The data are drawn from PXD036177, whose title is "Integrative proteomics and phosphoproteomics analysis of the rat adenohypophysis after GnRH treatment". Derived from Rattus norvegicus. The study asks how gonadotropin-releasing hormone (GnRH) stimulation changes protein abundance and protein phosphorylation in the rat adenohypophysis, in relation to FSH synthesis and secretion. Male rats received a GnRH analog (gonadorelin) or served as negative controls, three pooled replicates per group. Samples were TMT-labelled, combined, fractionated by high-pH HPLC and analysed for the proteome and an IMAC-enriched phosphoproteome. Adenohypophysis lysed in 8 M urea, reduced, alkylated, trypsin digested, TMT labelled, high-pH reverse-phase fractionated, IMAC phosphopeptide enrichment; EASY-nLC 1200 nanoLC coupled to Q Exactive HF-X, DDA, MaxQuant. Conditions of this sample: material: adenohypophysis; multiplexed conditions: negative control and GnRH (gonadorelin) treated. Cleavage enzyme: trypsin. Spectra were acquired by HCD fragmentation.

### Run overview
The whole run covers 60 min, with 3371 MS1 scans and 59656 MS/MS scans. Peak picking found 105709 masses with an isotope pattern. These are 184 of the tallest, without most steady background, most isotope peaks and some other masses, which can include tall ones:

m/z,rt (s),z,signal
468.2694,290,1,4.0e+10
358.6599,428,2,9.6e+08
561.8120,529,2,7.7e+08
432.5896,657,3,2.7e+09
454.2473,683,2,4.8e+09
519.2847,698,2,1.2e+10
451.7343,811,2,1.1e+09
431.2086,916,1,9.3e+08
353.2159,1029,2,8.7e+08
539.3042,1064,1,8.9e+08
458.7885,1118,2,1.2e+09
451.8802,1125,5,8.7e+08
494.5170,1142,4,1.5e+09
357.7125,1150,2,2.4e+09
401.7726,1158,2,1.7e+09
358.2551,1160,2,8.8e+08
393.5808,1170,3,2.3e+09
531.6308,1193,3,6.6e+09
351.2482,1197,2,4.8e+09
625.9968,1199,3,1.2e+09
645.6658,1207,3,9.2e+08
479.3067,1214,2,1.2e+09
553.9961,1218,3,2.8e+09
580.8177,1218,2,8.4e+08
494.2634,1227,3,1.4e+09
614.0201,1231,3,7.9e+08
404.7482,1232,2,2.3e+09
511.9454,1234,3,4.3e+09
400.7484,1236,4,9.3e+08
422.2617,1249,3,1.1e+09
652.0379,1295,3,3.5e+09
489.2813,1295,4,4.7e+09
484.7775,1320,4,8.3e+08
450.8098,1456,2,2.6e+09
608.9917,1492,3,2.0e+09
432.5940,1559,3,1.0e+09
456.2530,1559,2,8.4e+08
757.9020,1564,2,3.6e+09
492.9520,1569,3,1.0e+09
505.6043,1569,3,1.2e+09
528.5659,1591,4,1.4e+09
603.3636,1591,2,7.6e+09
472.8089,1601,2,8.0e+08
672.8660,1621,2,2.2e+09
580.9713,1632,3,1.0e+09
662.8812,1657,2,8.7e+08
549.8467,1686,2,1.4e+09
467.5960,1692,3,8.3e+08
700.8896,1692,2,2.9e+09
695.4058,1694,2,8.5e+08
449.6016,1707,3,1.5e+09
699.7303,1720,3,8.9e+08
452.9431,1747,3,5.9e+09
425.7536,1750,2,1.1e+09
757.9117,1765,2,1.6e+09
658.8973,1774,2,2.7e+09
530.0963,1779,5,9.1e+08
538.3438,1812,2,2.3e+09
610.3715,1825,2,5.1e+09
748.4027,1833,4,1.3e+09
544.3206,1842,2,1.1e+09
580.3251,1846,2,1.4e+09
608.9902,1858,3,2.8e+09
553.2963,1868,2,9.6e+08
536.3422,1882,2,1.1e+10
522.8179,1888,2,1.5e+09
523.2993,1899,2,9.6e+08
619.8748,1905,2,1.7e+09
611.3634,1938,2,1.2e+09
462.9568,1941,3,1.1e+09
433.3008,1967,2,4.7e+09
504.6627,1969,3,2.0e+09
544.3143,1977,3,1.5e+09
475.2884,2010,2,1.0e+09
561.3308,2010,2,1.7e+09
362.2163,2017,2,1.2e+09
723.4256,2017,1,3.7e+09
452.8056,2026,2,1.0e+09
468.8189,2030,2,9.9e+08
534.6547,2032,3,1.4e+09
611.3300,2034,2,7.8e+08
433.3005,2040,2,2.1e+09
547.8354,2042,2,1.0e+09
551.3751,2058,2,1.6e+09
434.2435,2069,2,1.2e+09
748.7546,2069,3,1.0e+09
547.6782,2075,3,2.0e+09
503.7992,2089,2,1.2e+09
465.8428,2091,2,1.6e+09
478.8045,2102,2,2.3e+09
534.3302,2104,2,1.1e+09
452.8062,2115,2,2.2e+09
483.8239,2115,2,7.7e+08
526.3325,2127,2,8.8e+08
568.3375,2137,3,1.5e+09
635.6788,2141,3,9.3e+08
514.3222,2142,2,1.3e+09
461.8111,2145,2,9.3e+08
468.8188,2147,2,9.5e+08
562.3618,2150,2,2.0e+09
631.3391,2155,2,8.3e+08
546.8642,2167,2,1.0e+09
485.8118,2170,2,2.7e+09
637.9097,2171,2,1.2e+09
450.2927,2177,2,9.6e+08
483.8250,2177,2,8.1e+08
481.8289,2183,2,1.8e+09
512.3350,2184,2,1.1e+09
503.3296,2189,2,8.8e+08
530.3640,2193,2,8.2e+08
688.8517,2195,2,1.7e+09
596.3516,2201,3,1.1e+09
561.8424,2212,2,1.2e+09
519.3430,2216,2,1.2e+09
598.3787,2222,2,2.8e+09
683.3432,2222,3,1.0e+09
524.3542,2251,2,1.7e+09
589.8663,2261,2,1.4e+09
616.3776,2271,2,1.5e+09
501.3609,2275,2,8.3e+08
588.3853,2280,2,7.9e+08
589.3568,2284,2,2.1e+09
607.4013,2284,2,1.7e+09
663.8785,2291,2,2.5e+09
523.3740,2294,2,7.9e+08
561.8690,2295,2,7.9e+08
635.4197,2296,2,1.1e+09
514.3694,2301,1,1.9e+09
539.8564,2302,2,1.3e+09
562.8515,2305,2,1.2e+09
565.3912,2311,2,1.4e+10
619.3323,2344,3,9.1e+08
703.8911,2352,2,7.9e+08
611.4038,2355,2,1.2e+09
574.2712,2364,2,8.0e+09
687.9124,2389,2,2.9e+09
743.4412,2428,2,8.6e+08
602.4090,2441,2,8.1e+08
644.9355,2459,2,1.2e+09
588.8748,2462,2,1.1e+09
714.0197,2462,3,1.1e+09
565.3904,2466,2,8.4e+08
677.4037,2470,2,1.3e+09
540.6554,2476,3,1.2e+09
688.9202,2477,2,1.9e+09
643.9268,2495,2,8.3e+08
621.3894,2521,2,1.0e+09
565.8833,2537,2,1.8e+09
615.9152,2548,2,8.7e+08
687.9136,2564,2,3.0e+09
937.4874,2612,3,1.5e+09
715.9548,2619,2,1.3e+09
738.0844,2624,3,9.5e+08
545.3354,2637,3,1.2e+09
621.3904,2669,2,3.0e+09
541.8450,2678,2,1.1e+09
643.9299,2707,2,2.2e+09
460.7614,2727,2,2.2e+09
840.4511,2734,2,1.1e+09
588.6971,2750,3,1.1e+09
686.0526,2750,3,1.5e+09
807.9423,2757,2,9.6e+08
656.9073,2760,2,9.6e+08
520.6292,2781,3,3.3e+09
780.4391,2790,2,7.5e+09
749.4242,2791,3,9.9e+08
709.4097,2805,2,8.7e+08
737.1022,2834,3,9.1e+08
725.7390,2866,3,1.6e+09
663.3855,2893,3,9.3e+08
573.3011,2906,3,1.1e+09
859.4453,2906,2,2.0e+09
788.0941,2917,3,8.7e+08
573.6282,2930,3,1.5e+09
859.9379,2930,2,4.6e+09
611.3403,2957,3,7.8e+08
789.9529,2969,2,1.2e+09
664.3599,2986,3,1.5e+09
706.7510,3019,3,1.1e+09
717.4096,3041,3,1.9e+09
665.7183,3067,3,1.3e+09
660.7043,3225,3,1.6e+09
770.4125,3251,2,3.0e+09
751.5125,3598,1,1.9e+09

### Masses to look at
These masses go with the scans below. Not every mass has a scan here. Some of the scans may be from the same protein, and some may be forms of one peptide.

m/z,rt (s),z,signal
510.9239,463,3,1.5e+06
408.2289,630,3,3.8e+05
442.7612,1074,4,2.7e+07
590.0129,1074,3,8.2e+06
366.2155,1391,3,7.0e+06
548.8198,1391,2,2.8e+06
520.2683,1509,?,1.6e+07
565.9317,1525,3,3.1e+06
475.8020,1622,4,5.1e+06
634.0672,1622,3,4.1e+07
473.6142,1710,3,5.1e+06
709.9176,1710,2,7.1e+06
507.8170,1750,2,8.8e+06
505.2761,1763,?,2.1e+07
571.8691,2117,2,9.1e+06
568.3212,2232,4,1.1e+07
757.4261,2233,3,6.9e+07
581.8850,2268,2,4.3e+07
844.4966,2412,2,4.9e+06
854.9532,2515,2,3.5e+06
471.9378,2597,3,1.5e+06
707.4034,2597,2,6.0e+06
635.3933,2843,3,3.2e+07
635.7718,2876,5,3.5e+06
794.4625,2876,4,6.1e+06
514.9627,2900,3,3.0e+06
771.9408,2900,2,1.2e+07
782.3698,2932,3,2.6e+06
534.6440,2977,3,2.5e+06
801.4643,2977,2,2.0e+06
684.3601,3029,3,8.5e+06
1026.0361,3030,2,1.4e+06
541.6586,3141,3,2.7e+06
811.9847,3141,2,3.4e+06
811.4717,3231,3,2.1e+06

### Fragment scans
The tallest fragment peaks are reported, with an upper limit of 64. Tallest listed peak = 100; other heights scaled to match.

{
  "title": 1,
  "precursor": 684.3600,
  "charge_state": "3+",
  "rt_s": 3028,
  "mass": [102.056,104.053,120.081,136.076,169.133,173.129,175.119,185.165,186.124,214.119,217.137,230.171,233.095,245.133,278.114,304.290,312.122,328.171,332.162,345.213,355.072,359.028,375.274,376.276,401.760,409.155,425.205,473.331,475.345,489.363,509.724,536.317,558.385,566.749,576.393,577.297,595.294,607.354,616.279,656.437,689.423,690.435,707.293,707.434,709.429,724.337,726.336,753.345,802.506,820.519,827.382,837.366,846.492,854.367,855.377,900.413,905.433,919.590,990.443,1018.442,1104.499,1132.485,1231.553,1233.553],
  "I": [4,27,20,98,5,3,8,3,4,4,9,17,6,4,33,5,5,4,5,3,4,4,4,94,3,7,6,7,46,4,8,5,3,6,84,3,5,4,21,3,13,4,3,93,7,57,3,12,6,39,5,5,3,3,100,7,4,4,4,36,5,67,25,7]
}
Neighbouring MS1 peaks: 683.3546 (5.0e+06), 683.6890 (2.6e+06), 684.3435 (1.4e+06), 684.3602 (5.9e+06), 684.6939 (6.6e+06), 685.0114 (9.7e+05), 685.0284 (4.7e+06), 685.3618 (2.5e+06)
Fragment ions:
376.276	y1 +K[TMT6plex]
475.345	y2 +V
576.393	y3 +T
707.434	y4 +M
820.519	y5 +I
919.590	y6 +V
595.294	b3 +[TMT6plex]-DYS
724.337	b4 +E
855.377	b5 +M
1018.442	b6 +Y
1132.485	b7 +N
1231.553	b8 +V
558.385	y3-H2O
689.423	y4-H2O
345.213	y4-H2O++
802.506	y5-H2O
401.760	y5-H2O++
837.366	b5-H2O
827.382	a5
990.443	a6
186.124	internal NV-CO
214.119	internal NV
217.137	internal IM-CO
233.095	internal MT
245.133	internal IM
278.114	internal YN
332.162	internal MTV
409.155	internal MYN
102.056	imm. E
104.053	imm. M
136.076	imm. Y
230.171	tag ion
Candidates:
1) [TMT6plex]-DYSEMYNVIMTVK[TMT6plex] [99%]
From: Sodium-dependent neutral amino acid transporter SLC6A17 (Slc6a17, P31662)
Probably mixed in: [TMT6plex]-NYMDFLDSQTATFIR, charge 3, m/z 684.34; its peaks: y1 175.119, y4 536.317, y5 607.354, b4 753.345, b5 900.413

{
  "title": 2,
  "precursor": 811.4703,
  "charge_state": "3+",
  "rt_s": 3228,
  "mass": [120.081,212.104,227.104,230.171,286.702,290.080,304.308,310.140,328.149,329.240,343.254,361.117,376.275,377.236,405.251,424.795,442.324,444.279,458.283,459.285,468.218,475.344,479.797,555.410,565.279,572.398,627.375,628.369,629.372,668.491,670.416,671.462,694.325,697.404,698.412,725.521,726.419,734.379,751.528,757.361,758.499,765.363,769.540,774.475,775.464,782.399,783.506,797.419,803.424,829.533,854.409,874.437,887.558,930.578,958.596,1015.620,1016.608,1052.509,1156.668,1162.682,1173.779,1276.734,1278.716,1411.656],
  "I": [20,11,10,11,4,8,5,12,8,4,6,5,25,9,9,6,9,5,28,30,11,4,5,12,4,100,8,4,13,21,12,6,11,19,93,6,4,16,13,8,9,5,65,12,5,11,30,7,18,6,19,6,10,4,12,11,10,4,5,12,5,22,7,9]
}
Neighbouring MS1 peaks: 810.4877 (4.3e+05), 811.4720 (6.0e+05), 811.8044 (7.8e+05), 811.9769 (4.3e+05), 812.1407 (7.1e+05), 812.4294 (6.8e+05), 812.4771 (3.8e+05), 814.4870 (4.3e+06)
Fragment ions:
376.275	y1 +K[TMT6plex]
475.344	y2 +V
572.398	y3 +P
286.702	y3++
671.462	y4 +V
758.499	y5 +S
829.533	y6 +A
930.578	y7 +T
1156.668	y9 +PE
377.236	b1 +[TMT6plex]-F
774.475	b5
887.558	b6 +L
958.596	b7 +A
1015.620	b8 +G
1162.682	b9 +F
1276.734	b10 +N
310.140	internal PET-H2O
328.149	internal PET
120.081	imm. F
230.171	tag ion
Candidates:
1) [TMT6plex]-FLLGNLAGFNPETASVPVK[TMT6plex] [99%]
From: Isoleucine--tRNA ligase, mitochondrial (Iars2, A0A0G2K261)

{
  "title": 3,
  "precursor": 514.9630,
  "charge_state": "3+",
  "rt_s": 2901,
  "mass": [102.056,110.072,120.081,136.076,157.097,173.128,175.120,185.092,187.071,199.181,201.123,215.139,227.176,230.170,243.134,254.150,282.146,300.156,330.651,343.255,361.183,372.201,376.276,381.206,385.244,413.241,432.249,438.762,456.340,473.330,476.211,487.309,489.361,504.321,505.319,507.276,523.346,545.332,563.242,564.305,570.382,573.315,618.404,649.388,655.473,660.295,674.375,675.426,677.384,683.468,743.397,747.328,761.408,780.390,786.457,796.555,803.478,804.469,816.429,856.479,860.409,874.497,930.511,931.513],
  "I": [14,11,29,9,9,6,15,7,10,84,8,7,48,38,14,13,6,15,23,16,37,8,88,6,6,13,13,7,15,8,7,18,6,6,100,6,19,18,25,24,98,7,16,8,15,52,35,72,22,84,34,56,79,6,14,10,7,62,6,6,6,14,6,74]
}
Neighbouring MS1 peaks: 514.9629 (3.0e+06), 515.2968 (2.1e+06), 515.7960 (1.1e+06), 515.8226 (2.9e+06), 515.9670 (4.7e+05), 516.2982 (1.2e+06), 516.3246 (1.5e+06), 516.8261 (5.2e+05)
Fragment ions:
175.120	y1 +R
361.183	y3 +GE
476.211	y4 +D
563.242	y5 +S
660.295	y6 +P
330.651	y6++
747.328	y7 +S
860.409	y8 +L
343.255	b1 +[TMT6plex]-I
456.340	b2 +L
570.382	b3 +N
683.468	b4 +L
796.555	b5 +L
655.473	a4
102.056	imm. E
230.170	tag ion
Candidates:
1) [TMT6plex]-ILNLLSPSDGER [99%]
From: General transcription factor IIIC subunit 3 (Gtf3c3, D4A7Q9)

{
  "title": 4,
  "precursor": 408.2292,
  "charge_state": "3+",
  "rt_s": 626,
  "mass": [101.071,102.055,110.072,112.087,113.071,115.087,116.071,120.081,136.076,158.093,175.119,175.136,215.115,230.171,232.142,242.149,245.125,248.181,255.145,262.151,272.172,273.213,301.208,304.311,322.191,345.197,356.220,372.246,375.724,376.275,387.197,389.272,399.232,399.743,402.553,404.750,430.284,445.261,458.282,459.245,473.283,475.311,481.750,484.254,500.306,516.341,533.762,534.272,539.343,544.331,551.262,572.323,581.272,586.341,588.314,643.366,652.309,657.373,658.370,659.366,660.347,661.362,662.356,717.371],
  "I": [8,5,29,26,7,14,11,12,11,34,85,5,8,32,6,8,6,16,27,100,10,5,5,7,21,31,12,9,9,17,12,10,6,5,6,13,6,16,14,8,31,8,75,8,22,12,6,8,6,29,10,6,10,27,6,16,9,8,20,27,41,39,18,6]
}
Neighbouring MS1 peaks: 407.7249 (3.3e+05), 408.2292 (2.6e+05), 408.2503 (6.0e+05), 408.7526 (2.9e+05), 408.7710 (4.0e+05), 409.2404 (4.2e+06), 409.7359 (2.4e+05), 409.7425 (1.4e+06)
Fragment ions: none
Candidates: not identified

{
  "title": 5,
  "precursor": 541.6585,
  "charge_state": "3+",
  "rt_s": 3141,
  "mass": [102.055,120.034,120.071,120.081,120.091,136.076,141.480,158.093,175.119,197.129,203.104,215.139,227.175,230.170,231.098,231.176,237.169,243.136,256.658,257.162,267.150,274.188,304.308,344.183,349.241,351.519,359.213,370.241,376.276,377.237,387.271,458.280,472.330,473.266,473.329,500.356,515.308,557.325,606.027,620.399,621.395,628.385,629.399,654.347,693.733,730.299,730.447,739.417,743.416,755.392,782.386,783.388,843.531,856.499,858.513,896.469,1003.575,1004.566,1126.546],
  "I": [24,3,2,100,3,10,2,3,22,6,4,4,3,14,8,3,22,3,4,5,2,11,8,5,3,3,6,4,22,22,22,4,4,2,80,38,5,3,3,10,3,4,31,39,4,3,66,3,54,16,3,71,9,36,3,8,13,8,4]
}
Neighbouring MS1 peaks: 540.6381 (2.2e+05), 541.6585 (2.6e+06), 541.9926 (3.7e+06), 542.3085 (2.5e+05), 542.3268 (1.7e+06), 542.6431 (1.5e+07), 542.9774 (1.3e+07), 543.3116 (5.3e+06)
Fragment ions:
376.276	y1 +K[TMT6plex]
473.329	y2 +P
237.169	y2++
620.399	y3 +F
359.213	b1 +[TMT6plex]-E
458.280	b2 +V
515.308	b3 +G
628.385	b4 +L
743.416	b5 +D
856.499	b6 +L
1003.575	b7 +F
102.055	imm. E
120.081	imm. F
230.170	tag ion
Candidates:
1) [TMT6plex]-EVGLDLFFPK[TMT6plex] [99%]
From: Protein-tyrosine kinase 2-beta (Ptk2b, P70600)

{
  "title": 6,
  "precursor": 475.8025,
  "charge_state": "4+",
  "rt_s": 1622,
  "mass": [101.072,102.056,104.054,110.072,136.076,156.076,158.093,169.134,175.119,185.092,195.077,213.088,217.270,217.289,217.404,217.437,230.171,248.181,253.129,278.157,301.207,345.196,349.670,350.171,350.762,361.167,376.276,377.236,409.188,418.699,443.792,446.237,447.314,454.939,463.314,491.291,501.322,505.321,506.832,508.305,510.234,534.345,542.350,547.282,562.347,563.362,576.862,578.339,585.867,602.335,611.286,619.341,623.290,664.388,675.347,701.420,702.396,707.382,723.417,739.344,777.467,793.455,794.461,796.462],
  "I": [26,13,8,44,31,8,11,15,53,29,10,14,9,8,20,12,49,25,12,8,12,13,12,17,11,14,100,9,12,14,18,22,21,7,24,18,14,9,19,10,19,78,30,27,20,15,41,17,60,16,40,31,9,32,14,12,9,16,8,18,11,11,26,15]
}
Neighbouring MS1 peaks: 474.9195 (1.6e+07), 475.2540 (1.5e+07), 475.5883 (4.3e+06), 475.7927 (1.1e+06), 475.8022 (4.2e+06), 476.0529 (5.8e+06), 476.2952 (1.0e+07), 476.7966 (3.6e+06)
Fragment ions:
376.276	y1 +K[TMT6plex]
447.314	y2 +A
534.345	y3 +S
350.762	b2++ +[TMT6plex]-K[TMT6plex]L
463.314	b4++ +PQ
506.832	b5++ +S
542.350	b6++ +A
585.867	b7++ +S
576.862	b7-H2O++
101.072	imm. Q
230.171	tag ion
Candidates:
1) [TMT6plex]-K[TMT6plex]LPQSASPVSAK[TMT6plex] [99%]
From: Protein deacetylase HDAC6 (Hdac6, A0A8I6GM68)

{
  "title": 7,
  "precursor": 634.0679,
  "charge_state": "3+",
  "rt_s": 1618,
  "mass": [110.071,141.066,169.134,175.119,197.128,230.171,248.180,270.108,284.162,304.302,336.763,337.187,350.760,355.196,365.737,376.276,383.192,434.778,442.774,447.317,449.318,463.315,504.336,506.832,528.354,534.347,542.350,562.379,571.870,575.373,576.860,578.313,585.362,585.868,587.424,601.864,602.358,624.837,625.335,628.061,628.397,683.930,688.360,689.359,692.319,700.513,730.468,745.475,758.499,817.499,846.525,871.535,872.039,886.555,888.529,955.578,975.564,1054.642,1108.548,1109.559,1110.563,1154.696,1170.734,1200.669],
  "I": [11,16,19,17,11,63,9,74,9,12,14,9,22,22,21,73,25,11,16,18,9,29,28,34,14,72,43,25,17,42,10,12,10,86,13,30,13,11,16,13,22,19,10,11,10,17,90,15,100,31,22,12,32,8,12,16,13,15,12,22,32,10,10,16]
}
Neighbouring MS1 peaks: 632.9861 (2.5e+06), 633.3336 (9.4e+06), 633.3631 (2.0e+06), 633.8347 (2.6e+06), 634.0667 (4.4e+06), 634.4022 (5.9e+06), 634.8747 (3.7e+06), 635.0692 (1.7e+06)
Same neutral mass as scan 6, in a different charge state and at about the same time. Shared peaks include that scan's b2++, b4++, b5++, b6++, b7++, y1, y2 and y3.
Fragment ions:
376.276	y1 +K[TMT6plex]
447.317	y2 +A
534.347	y3 +S
730.468	y5 +PV
365.737	y5++
817.499	y6 +S
888.529	y7 +A
975.564	y8 +S
1200.669	y10 +PQ
587.424	b1 +[TMT6plex]-K[TMT6plex]
700.513	b2 +L
350.760	b2++
463.315	b4++ +PQ
506.832	b5++ +S
542.350	b6++ +A
1170.734	b7 +S
585.868	b7++
683.930	b9++ +PV
576.860	b7-H2O++
628.061	p-H2O+++
628.397	p-NH3+++
169.134	internal PV-CO
197.128	internal PV
284.162	internal SPV
355.196	internal ASPV
230.171	tag ion
Candidates:
1) [TMT6plex]-K[TMT6plex]LPQSASPVSAK[TMT6plex] [99%]
From: Protein deacetylase HDAC6 (Hdac6, A0A8I6GM68)

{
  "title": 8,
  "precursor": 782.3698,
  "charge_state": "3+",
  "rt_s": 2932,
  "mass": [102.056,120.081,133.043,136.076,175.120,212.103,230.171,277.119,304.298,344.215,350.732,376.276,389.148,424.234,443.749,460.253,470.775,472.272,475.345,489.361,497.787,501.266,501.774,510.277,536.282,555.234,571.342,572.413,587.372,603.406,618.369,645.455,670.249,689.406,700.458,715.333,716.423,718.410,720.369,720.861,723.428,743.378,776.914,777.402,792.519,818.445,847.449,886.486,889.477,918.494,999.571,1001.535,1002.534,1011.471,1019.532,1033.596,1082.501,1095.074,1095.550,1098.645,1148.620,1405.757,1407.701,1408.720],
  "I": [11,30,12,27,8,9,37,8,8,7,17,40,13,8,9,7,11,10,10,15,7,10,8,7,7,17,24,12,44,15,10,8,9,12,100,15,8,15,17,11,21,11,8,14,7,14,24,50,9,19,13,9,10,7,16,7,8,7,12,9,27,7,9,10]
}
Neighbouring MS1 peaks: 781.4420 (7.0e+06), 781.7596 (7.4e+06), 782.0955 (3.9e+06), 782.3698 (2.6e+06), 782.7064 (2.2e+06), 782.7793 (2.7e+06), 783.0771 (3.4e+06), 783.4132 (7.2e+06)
Fragment ions:
175.120	y1 +R
555.234	y4 +GYC[Carbamidomethyl]
670.249	y5 +D
1011.471	y8 +DLI
1082.501	y9 +A
618.369	b4
689.406	b5 +A
818.445	b6 +E
889.477	b7 +A
102.056	imm. E
133.043	imm. C(cam)
136.076	imm. Y
230.171	tag ion
Candidates:
1) [TMT6plex]-TSSLAEAENMADLIDGYC[Carbamidomethyl]R [90%]
From: Protein-tyrosine kinase 2-beta (Ptk2b, P70600)

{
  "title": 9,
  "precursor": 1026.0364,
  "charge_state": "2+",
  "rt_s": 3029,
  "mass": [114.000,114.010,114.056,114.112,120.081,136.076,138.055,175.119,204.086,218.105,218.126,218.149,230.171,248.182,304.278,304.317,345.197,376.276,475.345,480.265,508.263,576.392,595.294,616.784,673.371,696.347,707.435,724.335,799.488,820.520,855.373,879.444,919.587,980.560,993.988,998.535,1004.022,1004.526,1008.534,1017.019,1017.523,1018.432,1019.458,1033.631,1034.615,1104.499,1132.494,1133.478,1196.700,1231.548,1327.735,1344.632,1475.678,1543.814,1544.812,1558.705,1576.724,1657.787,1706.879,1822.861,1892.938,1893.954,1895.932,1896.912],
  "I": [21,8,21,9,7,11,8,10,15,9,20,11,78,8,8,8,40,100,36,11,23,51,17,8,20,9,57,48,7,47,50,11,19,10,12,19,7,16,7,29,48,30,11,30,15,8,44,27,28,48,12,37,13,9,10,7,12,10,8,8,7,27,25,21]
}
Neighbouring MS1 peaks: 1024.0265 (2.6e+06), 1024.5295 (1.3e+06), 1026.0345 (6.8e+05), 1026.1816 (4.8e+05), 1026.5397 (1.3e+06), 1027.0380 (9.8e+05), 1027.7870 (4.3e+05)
Same neutral mass as scan 1, in a different charge state and at about the same time. Recurring here: scan 1's b7, b8, y1, y2, y3, y4, y5 and y6.
Fragment ions:
376.276	y1 +K[TMT6plex]
475.345	y2 +V
576.392	y3 +T
707.435	y4 +M
820.520	y5 +I
919.587	y6 +V
1033.631	y7 +N
1196.700	y8 +Y
1327.735	y9 +M
1543.814	y11 +SE
1706.879	y12 +Y
345.197	b1 +[TMT6plex]-D
508.263	b2 +Y
595.294	b3 +S
724.335	b4 +E
855.373	b5 +M
1018.432	b6 +Y
1132.494	b7 +N
1231.548	b8 +V
1344.632	b9 +I
1475.678	b10 +M
1576.724	b11 +T
1558.705	b11-H2O
1657.787	b12-H2O
480.265	a2
1017.019	p-H2O++
1017.523	p-NH3++
136.076	imm. Y
230.171	tag ion
1544.812	y11 isotope
Candidates:
1) [TMT6plex]-DYSEMYNVIMTVK[TMT6plex] [99%]
From: Sodium-dependent neutral amino acid transporter SLC6A17 (Slc6a17, P31662)

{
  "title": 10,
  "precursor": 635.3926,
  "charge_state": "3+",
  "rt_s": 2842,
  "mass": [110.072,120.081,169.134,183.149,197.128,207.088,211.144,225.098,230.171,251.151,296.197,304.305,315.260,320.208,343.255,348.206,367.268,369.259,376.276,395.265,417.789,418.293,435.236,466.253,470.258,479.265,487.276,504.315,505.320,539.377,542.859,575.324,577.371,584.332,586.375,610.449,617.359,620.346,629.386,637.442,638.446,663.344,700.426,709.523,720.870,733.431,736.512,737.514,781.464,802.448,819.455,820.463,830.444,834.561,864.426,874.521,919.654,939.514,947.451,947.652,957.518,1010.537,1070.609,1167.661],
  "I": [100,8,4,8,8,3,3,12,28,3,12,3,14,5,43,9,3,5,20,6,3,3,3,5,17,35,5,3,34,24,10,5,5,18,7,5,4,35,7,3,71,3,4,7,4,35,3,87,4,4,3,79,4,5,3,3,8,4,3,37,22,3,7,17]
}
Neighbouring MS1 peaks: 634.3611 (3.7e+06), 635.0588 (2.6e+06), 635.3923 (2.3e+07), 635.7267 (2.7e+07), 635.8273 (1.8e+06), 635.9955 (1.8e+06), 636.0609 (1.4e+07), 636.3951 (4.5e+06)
Fragment ions:
376.276	y1 +K[TMT6plex]
505.320	y2 +E
620.346	y3 +D
733.431	y4 +L
820.463	y5 +S
957.518	y6 +H
479.265	y6++
1070.609	y7 +L
1167.661	y8 +P
584.332	y8++
781.464	y12++
343.255	b1 +[TMT6plex]-L
539.377	b3 +PV
638.446	b4 +V
737.514	b5 +V
834.561	b6 +P
947.652	b7 +L
542.859	b8++ +H
586.375	b9++ +S
700.426	b11++ +LD
802.448	y5-H2O
939.514	y6-H2O
470.258	y6-H2O++
575.324	y8-H2O++
577.371	b9-H2O++
315.260	a1
610.449	a4
709.523	a5
919.654	a7
629.386	p-H2O+++
169.134	internal PV-CO
183.149	internal PL-CO
197.128	internal PV
207.088	internal HS-H2O
211.144	internal PL
225.098	internal HS
251.151	internal LH
296.197	internal PVV
348.206	internal PLH
395.265	internal PVVV
435.236	internal PLHS
663.344	internal PLHSLD
110.072	imm. H
230.171	tag ion
Candidates:
1) [TMT6plex]-LPVVVPLHSLDEK[TMT6plex] [99%]
From: ATP-dependent clpX-like chaperone, mitochondrial (Clpx, Q5U2U0)

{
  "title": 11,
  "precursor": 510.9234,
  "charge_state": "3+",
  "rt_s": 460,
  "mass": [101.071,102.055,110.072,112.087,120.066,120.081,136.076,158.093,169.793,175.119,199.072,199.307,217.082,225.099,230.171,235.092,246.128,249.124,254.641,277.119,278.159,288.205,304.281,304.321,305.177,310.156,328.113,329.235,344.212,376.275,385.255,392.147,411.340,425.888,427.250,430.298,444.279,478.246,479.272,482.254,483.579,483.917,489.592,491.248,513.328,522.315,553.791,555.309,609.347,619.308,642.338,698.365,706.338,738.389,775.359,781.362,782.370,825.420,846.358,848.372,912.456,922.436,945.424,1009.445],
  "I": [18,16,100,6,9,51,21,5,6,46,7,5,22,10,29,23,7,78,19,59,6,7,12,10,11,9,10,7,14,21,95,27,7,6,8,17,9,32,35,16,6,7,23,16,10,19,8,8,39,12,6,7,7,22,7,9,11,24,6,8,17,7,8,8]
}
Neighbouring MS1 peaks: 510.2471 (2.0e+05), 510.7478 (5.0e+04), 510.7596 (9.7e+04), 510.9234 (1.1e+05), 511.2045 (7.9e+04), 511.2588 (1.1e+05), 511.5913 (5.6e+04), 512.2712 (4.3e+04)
Fragment ions:
175.119	y1 +R
288.205	y2 +L
385.255	y3 +P
522.315	y4 +H
609.347	y5 +S
305.177	y5++
738.389	y6 +E
825.420	y7 +S
912.456	y8 +S
344.212	b1 +[TMT6plex]-N
491.248	b2 +M[Oxidation]
619.308	b3 +Q
706.338	b4 +S
1009.445	b7 +SES
158.093	y1-NH3
427.250	b2-CH4SO
555.309	b3-CH4SO
642.338	b4-CH4SO
775.359	b5-H2O
489.592	p-CH4SO+++
101.071	imm. Q
102.055	imm. E
110.072	imm. H
112.087	imm. R-NH3
230.171	tag ion
Candidates:
1) [TMT6plex]-NM[Oxidation]QSSESHPLR [99%]
From: protein-tyrosine-phosphatase (Ptprj, A0A0G2JXZ9)

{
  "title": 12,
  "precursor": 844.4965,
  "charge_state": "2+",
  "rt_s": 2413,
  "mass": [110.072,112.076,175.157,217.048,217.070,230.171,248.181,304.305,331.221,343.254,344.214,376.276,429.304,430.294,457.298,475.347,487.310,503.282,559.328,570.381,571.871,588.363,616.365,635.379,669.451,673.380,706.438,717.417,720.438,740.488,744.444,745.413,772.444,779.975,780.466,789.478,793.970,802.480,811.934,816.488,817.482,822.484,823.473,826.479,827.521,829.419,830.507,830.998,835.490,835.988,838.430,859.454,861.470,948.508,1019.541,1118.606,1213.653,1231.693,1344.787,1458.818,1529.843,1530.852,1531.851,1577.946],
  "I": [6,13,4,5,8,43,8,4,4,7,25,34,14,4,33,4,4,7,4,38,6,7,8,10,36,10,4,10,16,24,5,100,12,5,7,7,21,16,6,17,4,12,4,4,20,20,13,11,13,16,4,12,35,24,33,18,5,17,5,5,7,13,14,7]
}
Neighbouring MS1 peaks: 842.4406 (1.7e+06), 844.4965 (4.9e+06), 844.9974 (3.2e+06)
Fragment ions:
376.276	y1 +K[TMT6plex]
475.347	y2 +V
635.379	y3 +C[Carbamidomethyl]
861.470	y5 +PE
948.508	y6 +S
1019.541	y7 +A
1118.606	y8 +V
1231.693	y9 +L
1344.787	y10 +I
344.214	b1 +[TMT6plex]-N
457.298	b2 +I
570.381	b3 +L
669.451	b4 +V
740.488	b5 +A
827.521	b6 +S
1213.653	b9 +PEC[Carbamidomethyl]
429.304	a2
835.490	p-H2O++
835.988	p-NH3++
230.171	tag ion
Candidates:
1) [TMT6plex]-NILVASPEC[Carbamidomethyl]VK[TMT6plex] [99%]
From: Protein-tyrosine kinase 2-beta (Ptk2b, P70600)

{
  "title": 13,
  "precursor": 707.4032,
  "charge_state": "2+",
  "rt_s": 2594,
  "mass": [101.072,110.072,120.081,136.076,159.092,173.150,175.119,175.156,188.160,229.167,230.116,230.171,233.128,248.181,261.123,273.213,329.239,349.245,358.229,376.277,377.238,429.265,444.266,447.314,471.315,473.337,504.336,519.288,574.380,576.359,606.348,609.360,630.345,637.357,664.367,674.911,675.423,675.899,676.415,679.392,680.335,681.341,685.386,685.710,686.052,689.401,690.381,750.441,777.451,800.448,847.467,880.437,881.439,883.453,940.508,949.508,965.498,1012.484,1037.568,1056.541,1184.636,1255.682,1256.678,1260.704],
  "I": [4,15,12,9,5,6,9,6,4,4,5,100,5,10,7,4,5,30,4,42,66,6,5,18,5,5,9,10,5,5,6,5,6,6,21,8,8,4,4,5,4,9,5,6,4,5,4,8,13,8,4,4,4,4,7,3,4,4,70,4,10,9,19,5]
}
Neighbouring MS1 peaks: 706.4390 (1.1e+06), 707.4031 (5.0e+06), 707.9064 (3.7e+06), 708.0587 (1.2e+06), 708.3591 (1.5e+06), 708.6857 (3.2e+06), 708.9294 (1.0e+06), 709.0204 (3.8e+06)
Fragment ions:
376.277	y1 +K[TMT6plex]
504.336	y2 +Q
664.367	y3 +C[Carbamidomethyl]
777.451	y4 +L
940.508	y5 +Y
1037.568	y6 +P
519.288	y6++
377.238	b1 +[TMT6plex]-F
637.357	b3 +PY
750.441	b4 +L
349.245	a1
609.360	a3
233.128	internal PY-CO
261.123	internal PY
101.072	imm. Q
120.081	imm. F
136.076	imm. Y
230.171	tag ion
Candidates:
1) [TMT6plex]-FPYLC[Carbamidomethyl]QK[TMT6plex] [99%]
From: Sodium-dependent neutral amino acid transporter SLC6A17 (Slc6a17, P31662) (or a close relative)

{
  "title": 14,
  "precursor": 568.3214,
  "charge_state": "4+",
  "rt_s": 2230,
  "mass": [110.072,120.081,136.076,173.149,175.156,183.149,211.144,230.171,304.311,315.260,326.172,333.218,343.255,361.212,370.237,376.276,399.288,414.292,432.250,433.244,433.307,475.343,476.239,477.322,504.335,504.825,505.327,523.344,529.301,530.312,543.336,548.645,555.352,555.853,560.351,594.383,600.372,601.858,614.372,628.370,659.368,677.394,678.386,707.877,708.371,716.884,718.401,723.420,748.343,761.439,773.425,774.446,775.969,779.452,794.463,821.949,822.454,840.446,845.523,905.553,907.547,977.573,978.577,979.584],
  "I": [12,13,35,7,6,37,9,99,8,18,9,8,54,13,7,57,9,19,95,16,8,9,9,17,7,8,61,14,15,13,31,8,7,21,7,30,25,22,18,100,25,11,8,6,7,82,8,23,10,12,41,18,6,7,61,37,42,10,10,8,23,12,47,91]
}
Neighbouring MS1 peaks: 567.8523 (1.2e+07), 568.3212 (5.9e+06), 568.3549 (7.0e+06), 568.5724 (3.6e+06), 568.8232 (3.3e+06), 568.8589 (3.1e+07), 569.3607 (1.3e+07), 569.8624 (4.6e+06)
Fragment ions:
376.276	y1 +K[TMT6plex]
477.322	y2 +T
845.523	y6
601.858	y9++ +SNR
659.368	y10++ +D
716.884	y11++ +D
773.425	y12++ +L
821.949	y13++ +P
361.212	b1 +[TMT6plex]-M
432.250	b2 +A
529.301	b3 +P
628.370	b4 +V
707.877	y11-H2O++
708.371	y11-NH3++
333.218	a1
600.372	a4
326.172	internal PLD
230.171	tag ion
822.454	y13++ isotope
Candidates:
1) [TMT6plex]-MAPVPLDDSNRPASLTK[TMT6plex] [99%]
From: Mitochondrial fission regulator 2 (Bclaf1, A0A0G2K1G0)

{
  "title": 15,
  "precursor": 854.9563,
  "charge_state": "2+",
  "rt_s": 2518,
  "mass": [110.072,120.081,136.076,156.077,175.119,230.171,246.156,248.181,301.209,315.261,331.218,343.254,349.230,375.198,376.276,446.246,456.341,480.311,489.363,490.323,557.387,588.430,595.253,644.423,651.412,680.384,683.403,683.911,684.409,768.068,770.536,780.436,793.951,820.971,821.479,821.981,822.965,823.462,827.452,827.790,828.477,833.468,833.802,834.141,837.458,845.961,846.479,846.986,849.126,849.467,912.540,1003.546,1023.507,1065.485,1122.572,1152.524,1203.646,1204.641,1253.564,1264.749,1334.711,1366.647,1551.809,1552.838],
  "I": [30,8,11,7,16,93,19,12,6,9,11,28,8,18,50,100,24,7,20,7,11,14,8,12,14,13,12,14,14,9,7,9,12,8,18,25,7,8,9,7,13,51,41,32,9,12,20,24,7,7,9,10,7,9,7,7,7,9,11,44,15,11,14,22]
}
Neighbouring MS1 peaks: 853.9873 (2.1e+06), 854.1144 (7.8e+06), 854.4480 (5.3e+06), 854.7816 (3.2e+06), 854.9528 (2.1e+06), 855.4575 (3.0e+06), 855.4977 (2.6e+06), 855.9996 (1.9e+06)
Fragment ions:
175.119	y1 +R
246.156	y2 +A
375.198	y3 +E
1065.485	y9
1152.524	y10 +S
1253.564	y11 +T
1366.647	y12 +L
343.254	b1 +[TMT6plex]-L
456.341	b2 +L
557.387	b3 +T
644.423	b4 +S
1334.711	b10
315.261	a1
136.076	imm. Y
230.171	tag ion
Candidates:
1) [TMT6plex]-LLTSPDISYDEAR [99%]
From: Spectrin beta chain (LOC314251, A6HCB4)

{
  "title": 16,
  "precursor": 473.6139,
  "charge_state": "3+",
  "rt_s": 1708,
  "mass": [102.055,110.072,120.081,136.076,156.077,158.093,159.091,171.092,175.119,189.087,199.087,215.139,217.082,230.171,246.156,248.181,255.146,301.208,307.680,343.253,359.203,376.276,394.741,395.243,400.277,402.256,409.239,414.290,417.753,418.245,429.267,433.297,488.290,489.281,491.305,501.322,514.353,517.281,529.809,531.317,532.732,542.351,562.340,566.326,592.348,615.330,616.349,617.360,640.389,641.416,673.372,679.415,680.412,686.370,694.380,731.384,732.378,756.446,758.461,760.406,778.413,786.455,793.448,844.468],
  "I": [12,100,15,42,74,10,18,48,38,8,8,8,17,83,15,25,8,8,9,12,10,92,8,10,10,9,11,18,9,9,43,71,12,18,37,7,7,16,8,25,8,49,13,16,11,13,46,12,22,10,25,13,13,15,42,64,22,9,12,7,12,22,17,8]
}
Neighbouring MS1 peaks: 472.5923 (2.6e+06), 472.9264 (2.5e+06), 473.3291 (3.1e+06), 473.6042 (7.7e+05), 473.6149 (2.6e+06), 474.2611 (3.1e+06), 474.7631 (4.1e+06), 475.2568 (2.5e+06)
Fragment ions:
376.276	y1 +K[TMT6plex]
491.305	y2 +D
246.156	y2++
562.340	y3 +A
778.413	y5 +DT
301.208	b1 +[TMT6plex]-A
429.267	b2 +Q
542.351	b3 +L
641.416	b4 +V
756.446	b5 +D
760.406	y5-H2O
514.353	a3
230.171	tag ion
Candidates:
1) [TMT6plex]-AQLVDTADK[TMT6plex] [99%]
From: Spectrin beta chain (LOC314251, A6HCB4)

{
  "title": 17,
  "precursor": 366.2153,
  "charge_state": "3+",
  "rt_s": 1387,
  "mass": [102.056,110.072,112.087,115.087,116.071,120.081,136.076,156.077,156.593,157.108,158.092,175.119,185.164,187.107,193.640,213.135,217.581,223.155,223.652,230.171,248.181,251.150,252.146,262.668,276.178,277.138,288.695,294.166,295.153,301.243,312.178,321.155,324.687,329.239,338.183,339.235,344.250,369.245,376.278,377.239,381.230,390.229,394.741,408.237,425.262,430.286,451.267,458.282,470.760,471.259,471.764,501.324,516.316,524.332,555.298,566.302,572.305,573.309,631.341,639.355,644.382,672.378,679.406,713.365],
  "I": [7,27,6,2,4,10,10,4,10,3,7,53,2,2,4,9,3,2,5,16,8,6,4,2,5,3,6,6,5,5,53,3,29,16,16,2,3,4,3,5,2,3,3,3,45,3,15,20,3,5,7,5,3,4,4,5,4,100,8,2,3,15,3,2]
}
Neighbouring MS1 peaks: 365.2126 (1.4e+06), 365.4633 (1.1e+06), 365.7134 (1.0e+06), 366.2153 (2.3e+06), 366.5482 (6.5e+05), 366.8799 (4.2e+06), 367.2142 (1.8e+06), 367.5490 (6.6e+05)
Fragment ions:
175.119	y1 +R
312.178	y2 +H
156.593	y2++
425.262	y3 +L
213.135	y3++
524.332	y4 +V
262.668	y4++
639.355	y5 +D
329.239	b1 +[TMT6plex]-V
458.282	b2 +E
573.309	b3 +D
672.378	b4 +V
157.108	y1-H2O
158.092	y1-NH3
294.166	y2-H2O
295.153	y2-NH3
408.237	y3-NH3
555.298	b3-H2O
301.243	a1
430.286	a2
644.382	a4
223.155	internal LH-CO
251.150	internal LH
102.056	imm. E
110.072	imm. H
112.087	imm. R-NH3
230.171	tag ion
Candidates:
1) [TMT6plex]-VEDVLHR [99%]
From: Spectrin beta chain (LOC314251, A6HCB4)

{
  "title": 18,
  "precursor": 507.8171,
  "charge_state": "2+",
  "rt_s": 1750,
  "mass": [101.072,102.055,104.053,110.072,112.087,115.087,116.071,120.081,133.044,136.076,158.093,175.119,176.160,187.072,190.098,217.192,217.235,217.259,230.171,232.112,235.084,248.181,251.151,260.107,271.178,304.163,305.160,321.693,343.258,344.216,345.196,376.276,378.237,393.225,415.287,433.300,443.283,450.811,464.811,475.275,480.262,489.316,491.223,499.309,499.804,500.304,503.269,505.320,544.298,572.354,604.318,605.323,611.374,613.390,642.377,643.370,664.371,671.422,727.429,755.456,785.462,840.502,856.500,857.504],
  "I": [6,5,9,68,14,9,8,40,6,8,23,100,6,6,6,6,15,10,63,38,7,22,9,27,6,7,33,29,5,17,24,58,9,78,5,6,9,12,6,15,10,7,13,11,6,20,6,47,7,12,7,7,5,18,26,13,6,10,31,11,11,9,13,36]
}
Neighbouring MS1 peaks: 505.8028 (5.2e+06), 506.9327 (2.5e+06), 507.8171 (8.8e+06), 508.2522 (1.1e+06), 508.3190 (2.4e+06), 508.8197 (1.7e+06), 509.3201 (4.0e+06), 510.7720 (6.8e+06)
Fragment ions:
175.119	y1 +R
572.354	y5
671.422	y6 +V
344.216	b1 +[TMT6plex]-N
443.283	b2 +V
500.304	b3 +G
613.390	b4 +L
727.429	b5 +N
158.093	y1-NH3
271.178	y2-NH3
415.287	a2
499.309	p-NH3++
112.087	imm. R-NH3
230.171	tag ion
Candidates:
1) [TMT6plex]-NVGLNLR [98%]
From: Protein-tyrosine kinase 2-beta (Ptk2b, P70600)

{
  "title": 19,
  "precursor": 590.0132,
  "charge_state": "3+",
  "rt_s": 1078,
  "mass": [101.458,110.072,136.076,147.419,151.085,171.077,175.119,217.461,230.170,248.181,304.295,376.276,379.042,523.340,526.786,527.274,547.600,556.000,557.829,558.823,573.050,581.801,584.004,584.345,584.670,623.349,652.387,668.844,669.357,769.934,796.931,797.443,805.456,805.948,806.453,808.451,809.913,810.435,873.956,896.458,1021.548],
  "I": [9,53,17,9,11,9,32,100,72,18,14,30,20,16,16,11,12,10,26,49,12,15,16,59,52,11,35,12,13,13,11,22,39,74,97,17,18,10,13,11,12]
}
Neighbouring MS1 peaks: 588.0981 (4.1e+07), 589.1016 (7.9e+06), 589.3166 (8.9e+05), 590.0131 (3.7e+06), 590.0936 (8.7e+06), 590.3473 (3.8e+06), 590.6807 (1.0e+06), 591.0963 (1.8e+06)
Fragment ions:
376.276	y1 +K[TMT6plex]
523.340	y2 +F
652.387	y3 +E
896.458	y5 +ED
526.786	y6++ +R
558.823	b5++
623.349	b6++ +E
584.004	p-H2O+++
584.345	p-NH3+++
230.170	tag ion
Candidates:
1) [TMT6plex]-K[TMT6plex]EREDEFK[TMT6plex] [99%]
From: Mitochondrial fission regulator 2 (Bclaf1, A0A0G2K1G0)

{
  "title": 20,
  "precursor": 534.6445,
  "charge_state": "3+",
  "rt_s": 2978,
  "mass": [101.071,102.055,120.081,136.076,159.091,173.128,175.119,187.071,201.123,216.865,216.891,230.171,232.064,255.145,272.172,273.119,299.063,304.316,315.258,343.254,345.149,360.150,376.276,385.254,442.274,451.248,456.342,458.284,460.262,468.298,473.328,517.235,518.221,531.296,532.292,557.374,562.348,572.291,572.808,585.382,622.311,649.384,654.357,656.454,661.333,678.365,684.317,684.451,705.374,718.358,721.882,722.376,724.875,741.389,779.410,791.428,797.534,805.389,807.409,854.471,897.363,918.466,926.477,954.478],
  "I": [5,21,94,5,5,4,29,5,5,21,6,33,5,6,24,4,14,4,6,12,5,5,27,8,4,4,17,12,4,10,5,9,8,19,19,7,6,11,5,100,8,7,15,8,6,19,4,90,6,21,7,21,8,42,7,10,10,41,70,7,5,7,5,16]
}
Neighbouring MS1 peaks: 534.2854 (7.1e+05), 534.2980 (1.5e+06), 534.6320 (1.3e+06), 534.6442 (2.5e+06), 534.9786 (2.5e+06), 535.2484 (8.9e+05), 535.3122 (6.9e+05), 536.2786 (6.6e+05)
Fragment ions:
175.119	y1 +R
272.172	y2 +P
385.254	y3 +L
532.292	y4 +M[Oxidation]
661.333	y5 +E
718.358	y6 +G
805.389	y7 +S
918.466	y8 +L
343.254	b1 +[TMT6plex]-L
456.342	b2 +L
585.382	b3 +E
684.451	b4 +V
797.534	b5 +L
255.145	y2-NH3
654.357	y6-CH4SO
741.389	y7-CH4SO
854.471	y8-CH4SO
315.258	a1
656.454	a4
102.055	imm. E
230.171	tag ion
Candidates:
1) [TMT6plex]-LLEVLSGEM[Oxidation]LPR [99%]
From: Spectrin beta chain (LOC314251, A6HCB4)

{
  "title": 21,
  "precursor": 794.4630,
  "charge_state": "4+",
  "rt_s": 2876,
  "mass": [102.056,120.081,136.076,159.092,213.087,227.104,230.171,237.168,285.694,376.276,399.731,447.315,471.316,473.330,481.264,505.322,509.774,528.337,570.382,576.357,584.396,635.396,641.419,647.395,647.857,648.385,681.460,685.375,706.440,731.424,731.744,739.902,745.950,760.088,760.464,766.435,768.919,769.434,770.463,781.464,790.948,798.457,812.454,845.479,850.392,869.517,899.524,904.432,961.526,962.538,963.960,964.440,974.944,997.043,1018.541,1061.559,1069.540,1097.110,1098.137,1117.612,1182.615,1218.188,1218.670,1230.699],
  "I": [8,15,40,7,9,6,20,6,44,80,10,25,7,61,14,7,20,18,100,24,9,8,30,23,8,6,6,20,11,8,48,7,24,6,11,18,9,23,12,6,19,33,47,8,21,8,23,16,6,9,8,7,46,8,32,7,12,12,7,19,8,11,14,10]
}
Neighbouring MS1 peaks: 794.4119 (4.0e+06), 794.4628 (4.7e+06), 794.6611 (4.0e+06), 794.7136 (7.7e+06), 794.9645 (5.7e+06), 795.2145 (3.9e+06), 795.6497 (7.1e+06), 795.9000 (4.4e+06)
Fragment ions:
376.276	y1 +K[TMT6plex]
473.330	y2 +P
237.168	y2++
570.382	y3 +P
285.694	y3++
641.419	y4 +A
471.316	b3 +[TMT6plex]-AAV
584.396	b4 +L
899.524	b6 +WE
745.950	b9++ +PHK[TMT6plex]
1097.110	b15++
731.744	b15+++
769.434	b16+++ +I
1218.188	b17++ +E
812.454	b17+++
845.479	b18+++ +V
227.104	internal EP
102.056	imm. E
120.081	imm. F
159.092	imm. W
230.171	tag ion
Candidates:
1) [TMT6plex]-AAVLWEPHK[TMT6plex]PFTIEDIEVAPPK[TMT6plex] [99%]
From: Alcohol dehydrogenase 1 (Adh1, P06757)

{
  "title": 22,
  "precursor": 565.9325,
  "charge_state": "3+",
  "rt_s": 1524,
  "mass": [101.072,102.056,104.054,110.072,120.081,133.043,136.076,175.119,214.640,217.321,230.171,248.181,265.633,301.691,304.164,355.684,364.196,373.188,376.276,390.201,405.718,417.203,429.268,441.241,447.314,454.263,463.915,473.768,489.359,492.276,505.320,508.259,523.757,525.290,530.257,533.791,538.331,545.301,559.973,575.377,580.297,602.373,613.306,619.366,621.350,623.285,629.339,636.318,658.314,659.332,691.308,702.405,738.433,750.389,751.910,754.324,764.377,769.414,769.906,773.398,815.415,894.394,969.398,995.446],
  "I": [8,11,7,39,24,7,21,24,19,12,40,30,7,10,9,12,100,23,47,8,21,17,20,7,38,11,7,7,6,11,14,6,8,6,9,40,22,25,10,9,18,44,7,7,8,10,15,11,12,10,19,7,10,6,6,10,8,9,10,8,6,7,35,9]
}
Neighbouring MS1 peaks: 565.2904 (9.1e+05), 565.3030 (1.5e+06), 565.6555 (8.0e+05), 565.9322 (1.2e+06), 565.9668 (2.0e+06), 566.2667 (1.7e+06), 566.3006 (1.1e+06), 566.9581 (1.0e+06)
Fragment ions:
175.119	y1 +R
214.640	y3++ +RP
364.196	y6++ +PSD
390.201	b1 +[TMT6plex]-C[Carbamidomethyl]
691.308	b3 +WD
969.398	b5 +YD
525.290	y4-H2O
613.306	y5-NH3
355.684	y6-NH3++
133.043	imm. C(cam)
136.076	imm. Y
230.171	tag ion
Candidates:
1) [TMT6plex]-C[Carbamidomethyl]WDYDPSDRPR [95%]
From: Protein-tyrosine kinase 2-beta (Ptk2b, P70600)

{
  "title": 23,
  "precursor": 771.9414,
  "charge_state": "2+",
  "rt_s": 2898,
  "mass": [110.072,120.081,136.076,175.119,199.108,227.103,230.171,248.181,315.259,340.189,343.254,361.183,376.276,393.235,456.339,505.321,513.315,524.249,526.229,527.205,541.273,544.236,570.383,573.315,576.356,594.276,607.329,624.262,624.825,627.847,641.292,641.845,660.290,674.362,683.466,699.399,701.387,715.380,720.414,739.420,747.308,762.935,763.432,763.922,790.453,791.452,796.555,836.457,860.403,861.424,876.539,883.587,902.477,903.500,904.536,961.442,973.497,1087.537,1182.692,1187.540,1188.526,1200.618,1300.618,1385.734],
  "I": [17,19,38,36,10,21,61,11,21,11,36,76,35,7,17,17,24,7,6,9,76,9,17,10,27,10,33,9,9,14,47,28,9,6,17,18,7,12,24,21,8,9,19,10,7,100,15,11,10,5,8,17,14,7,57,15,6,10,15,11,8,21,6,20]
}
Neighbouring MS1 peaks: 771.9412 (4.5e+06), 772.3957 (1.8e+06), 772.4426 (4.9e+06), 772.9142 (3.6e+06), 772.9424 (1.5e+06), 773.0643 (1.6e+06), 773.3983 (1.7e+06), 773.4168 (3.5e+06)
The same neutral mass as scan 3, at another charge and at about the same time. The peaks in common include scan 3's b2, b3, b4, b5, y1, y3, y6 and y8.
Fragment ions:
175.119	y1 +R
361.183	y3 +GE
660.290	y6 +PSD
860.403	y8 +LS
973.497	y9 +L
1087.537	y10 +N
1200.618	y11 +L
343.254	b1 +[TMT6plex]-I
456.339	b2 +L
570.383	b3 +N
683.466	b4 +L
796.555	b5 +L
883.587	b6 +S
1182.692	b9 +PSD
315.259	a1
762.935	p-H2O++
763.432	p-NH3++
230.171	tag ion
Candidates:
1) [TMT6plex]-ILNLLSPSDGER [99%]
From: General transcription factor IIIC subunit 3 (Gtf3c3, D4A7Q9)

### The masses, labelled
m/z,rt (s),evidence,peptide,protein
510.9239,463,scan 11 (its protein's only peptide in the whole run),[TMT6plex]-NM[Oxidation]QSSESHPLR,Ptprj (rests on one peptide)
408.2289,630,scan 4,not assigned,-
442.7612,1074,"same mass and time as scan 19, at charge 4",[TMT6plex]-K[TMT6plex]EREDEFK[TMT6plex],Bclaf1
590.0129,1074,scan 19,[TMT6plex]-K[TMT6plex]EREDEFK[TMT6plex],Bclaf1
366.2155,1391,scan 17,[TMT6plex]-VEDVLHR,Spectrin beta chain (A6HCB4)
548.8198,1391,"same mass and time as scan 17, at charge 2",[TMT6plex]-VEDVLHR,Spectrin beta chain (A6HCB4)
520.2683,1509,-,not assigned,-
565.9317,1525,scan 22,[TMT6plex]-C[Carbamidomethyl]WDYDPSDRPR,Ptk2b
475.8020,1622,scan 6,[TMT6plex]-K[TMT6plex]LPQSASPVSAK[TMT6plex],Hdac6
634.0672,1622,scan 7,[TMT6plex]-K[TMT6plex]LPQSASPVSAK[TMT6plex],Hdac6
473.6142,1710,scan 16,[TMT6plex]-AQLVDTADK[TMT6plex],Spectrin beta chain (A6HCB4)
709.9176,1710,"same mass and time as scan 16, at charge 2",[TMT6plex]-AQLVDTADK[TMT6plex],Spectrin beta chain (A6HCB4)
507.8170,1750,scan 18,[TMT6plex]-NVGLNLR,Ptk2b
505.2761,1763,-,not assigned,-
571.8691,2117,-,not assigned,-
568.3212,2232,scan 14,[TMT6plex]-MAPVPLDDSNRPASLTK[TMT6plex],Bclaf1
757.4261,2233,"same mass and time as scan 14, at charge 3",[TMT6plex]-MAPVPLDDSNRPASLTK[TMT6plex],Bclaf1
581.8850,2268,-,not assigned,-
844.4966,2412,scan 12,[TMT6plex]-NILVASPEC[Carbamidomethyl]VK[TMT6plex],Ptk2b
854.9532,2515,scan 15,[TMT6plex]-LLTSPDISYDEAR,Spectrin beta chain (A6HCB4)
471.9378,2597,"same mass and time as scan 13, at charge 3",[TMT6plex]-FPYLC[Carbamidomethyl]QK[TMT6plex],Slc6a17 (or a close relative)
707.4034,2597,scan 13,[TMT6plex]-FPYLC[Carbamidomethyl]QK[TMT6plex],Slc6a17 (or a close relative)
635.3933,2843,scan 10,[TMT6plex]-LPVVVPLHSLDEK[TMT6plex],Clpx
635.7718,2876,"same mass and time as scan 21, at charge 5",[TMT6plex]-AAVLWEPHK[TMT6plex]PFTIEDIEVAPPK[TMT6plex],Adh1
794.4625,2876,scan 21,[TMT6plex]-AAVLWEPHK[TMT6plex]PFTIEDIEVAPPK[TMT6plex],Adh1
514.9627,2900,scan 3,[TMT6plex]-ILNLLSPSDGER,Gtf3c3
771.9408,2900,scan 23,[TMT6plex]-ILNLLSPSDGER,Gtf3c3
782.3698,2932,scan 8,[TMT6plex]-TSSLAEAENMADLIDGYC[Carbamidomethyl]R,Ptk2b
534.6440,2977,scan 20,[TMT6plex]-LLEVLSGEM[Oxidation]LPR,Spectrin beta chain (A6HCB4)
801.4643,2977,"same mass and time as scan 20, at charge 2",[TMT6plex]-LLEVLSGEM[Oxidation]LPR,Spectrin beta chain (A6HCB4)
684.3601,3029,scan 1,[TMT6plex]-DYSEMYNVIMTVK[TMT6plex],Slc6a17
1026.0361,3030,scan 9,[TMT6plex]-DYSEMYNVIMTVK[TMT6plex],Slc6a17
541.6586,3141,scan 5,[TMT6plex]-EVGLDLFFPK[TMT6plex],Ptk2b
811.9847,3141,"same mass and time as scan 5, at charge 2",[TMT6plex]-EVGLDLFFPK[TMT6plex],Ptk2b
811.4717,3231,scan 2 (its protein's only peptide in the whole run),[TMT6plex]-FLLGNLAGFNPETASVPVK[TMT6plex],Iars2 (rests on one peptide)

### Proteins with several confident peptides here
- Scans 1, 9 and 13: 2 peptides of Sodium-dependent neutral amino acid transporter SLC6A17 (Slc6a17, P31662). These scans cover residues 86-92 and 401-413 of its 727 residues. 1 of the peptides could also come from a close relative.
- Scans 5, 8, 12, 18 and 22: 5 peptides of Protein-tyrosine kinase 2-beta (Ptk2b, P70600). These scans cover residues 207-216, 335-353, 554-564, 661-671 and 912-918 of its 1009 residues.
- Scans 14 and 19: 2 peptides of Mitochondrial fission regulator 2 (Bclaf1, A0A0G2K1G0). These scans cover residues 556-572 and 777-784 of its 926 residues.
- Scans 15, 16, 17 and 20: 4 peptides of Spectrin beta chain (LOC314251, A6HCB4). These scans cover residues 91-102, 1294-1306, 1544-1550 and 1907-1915 of its 2347 residues.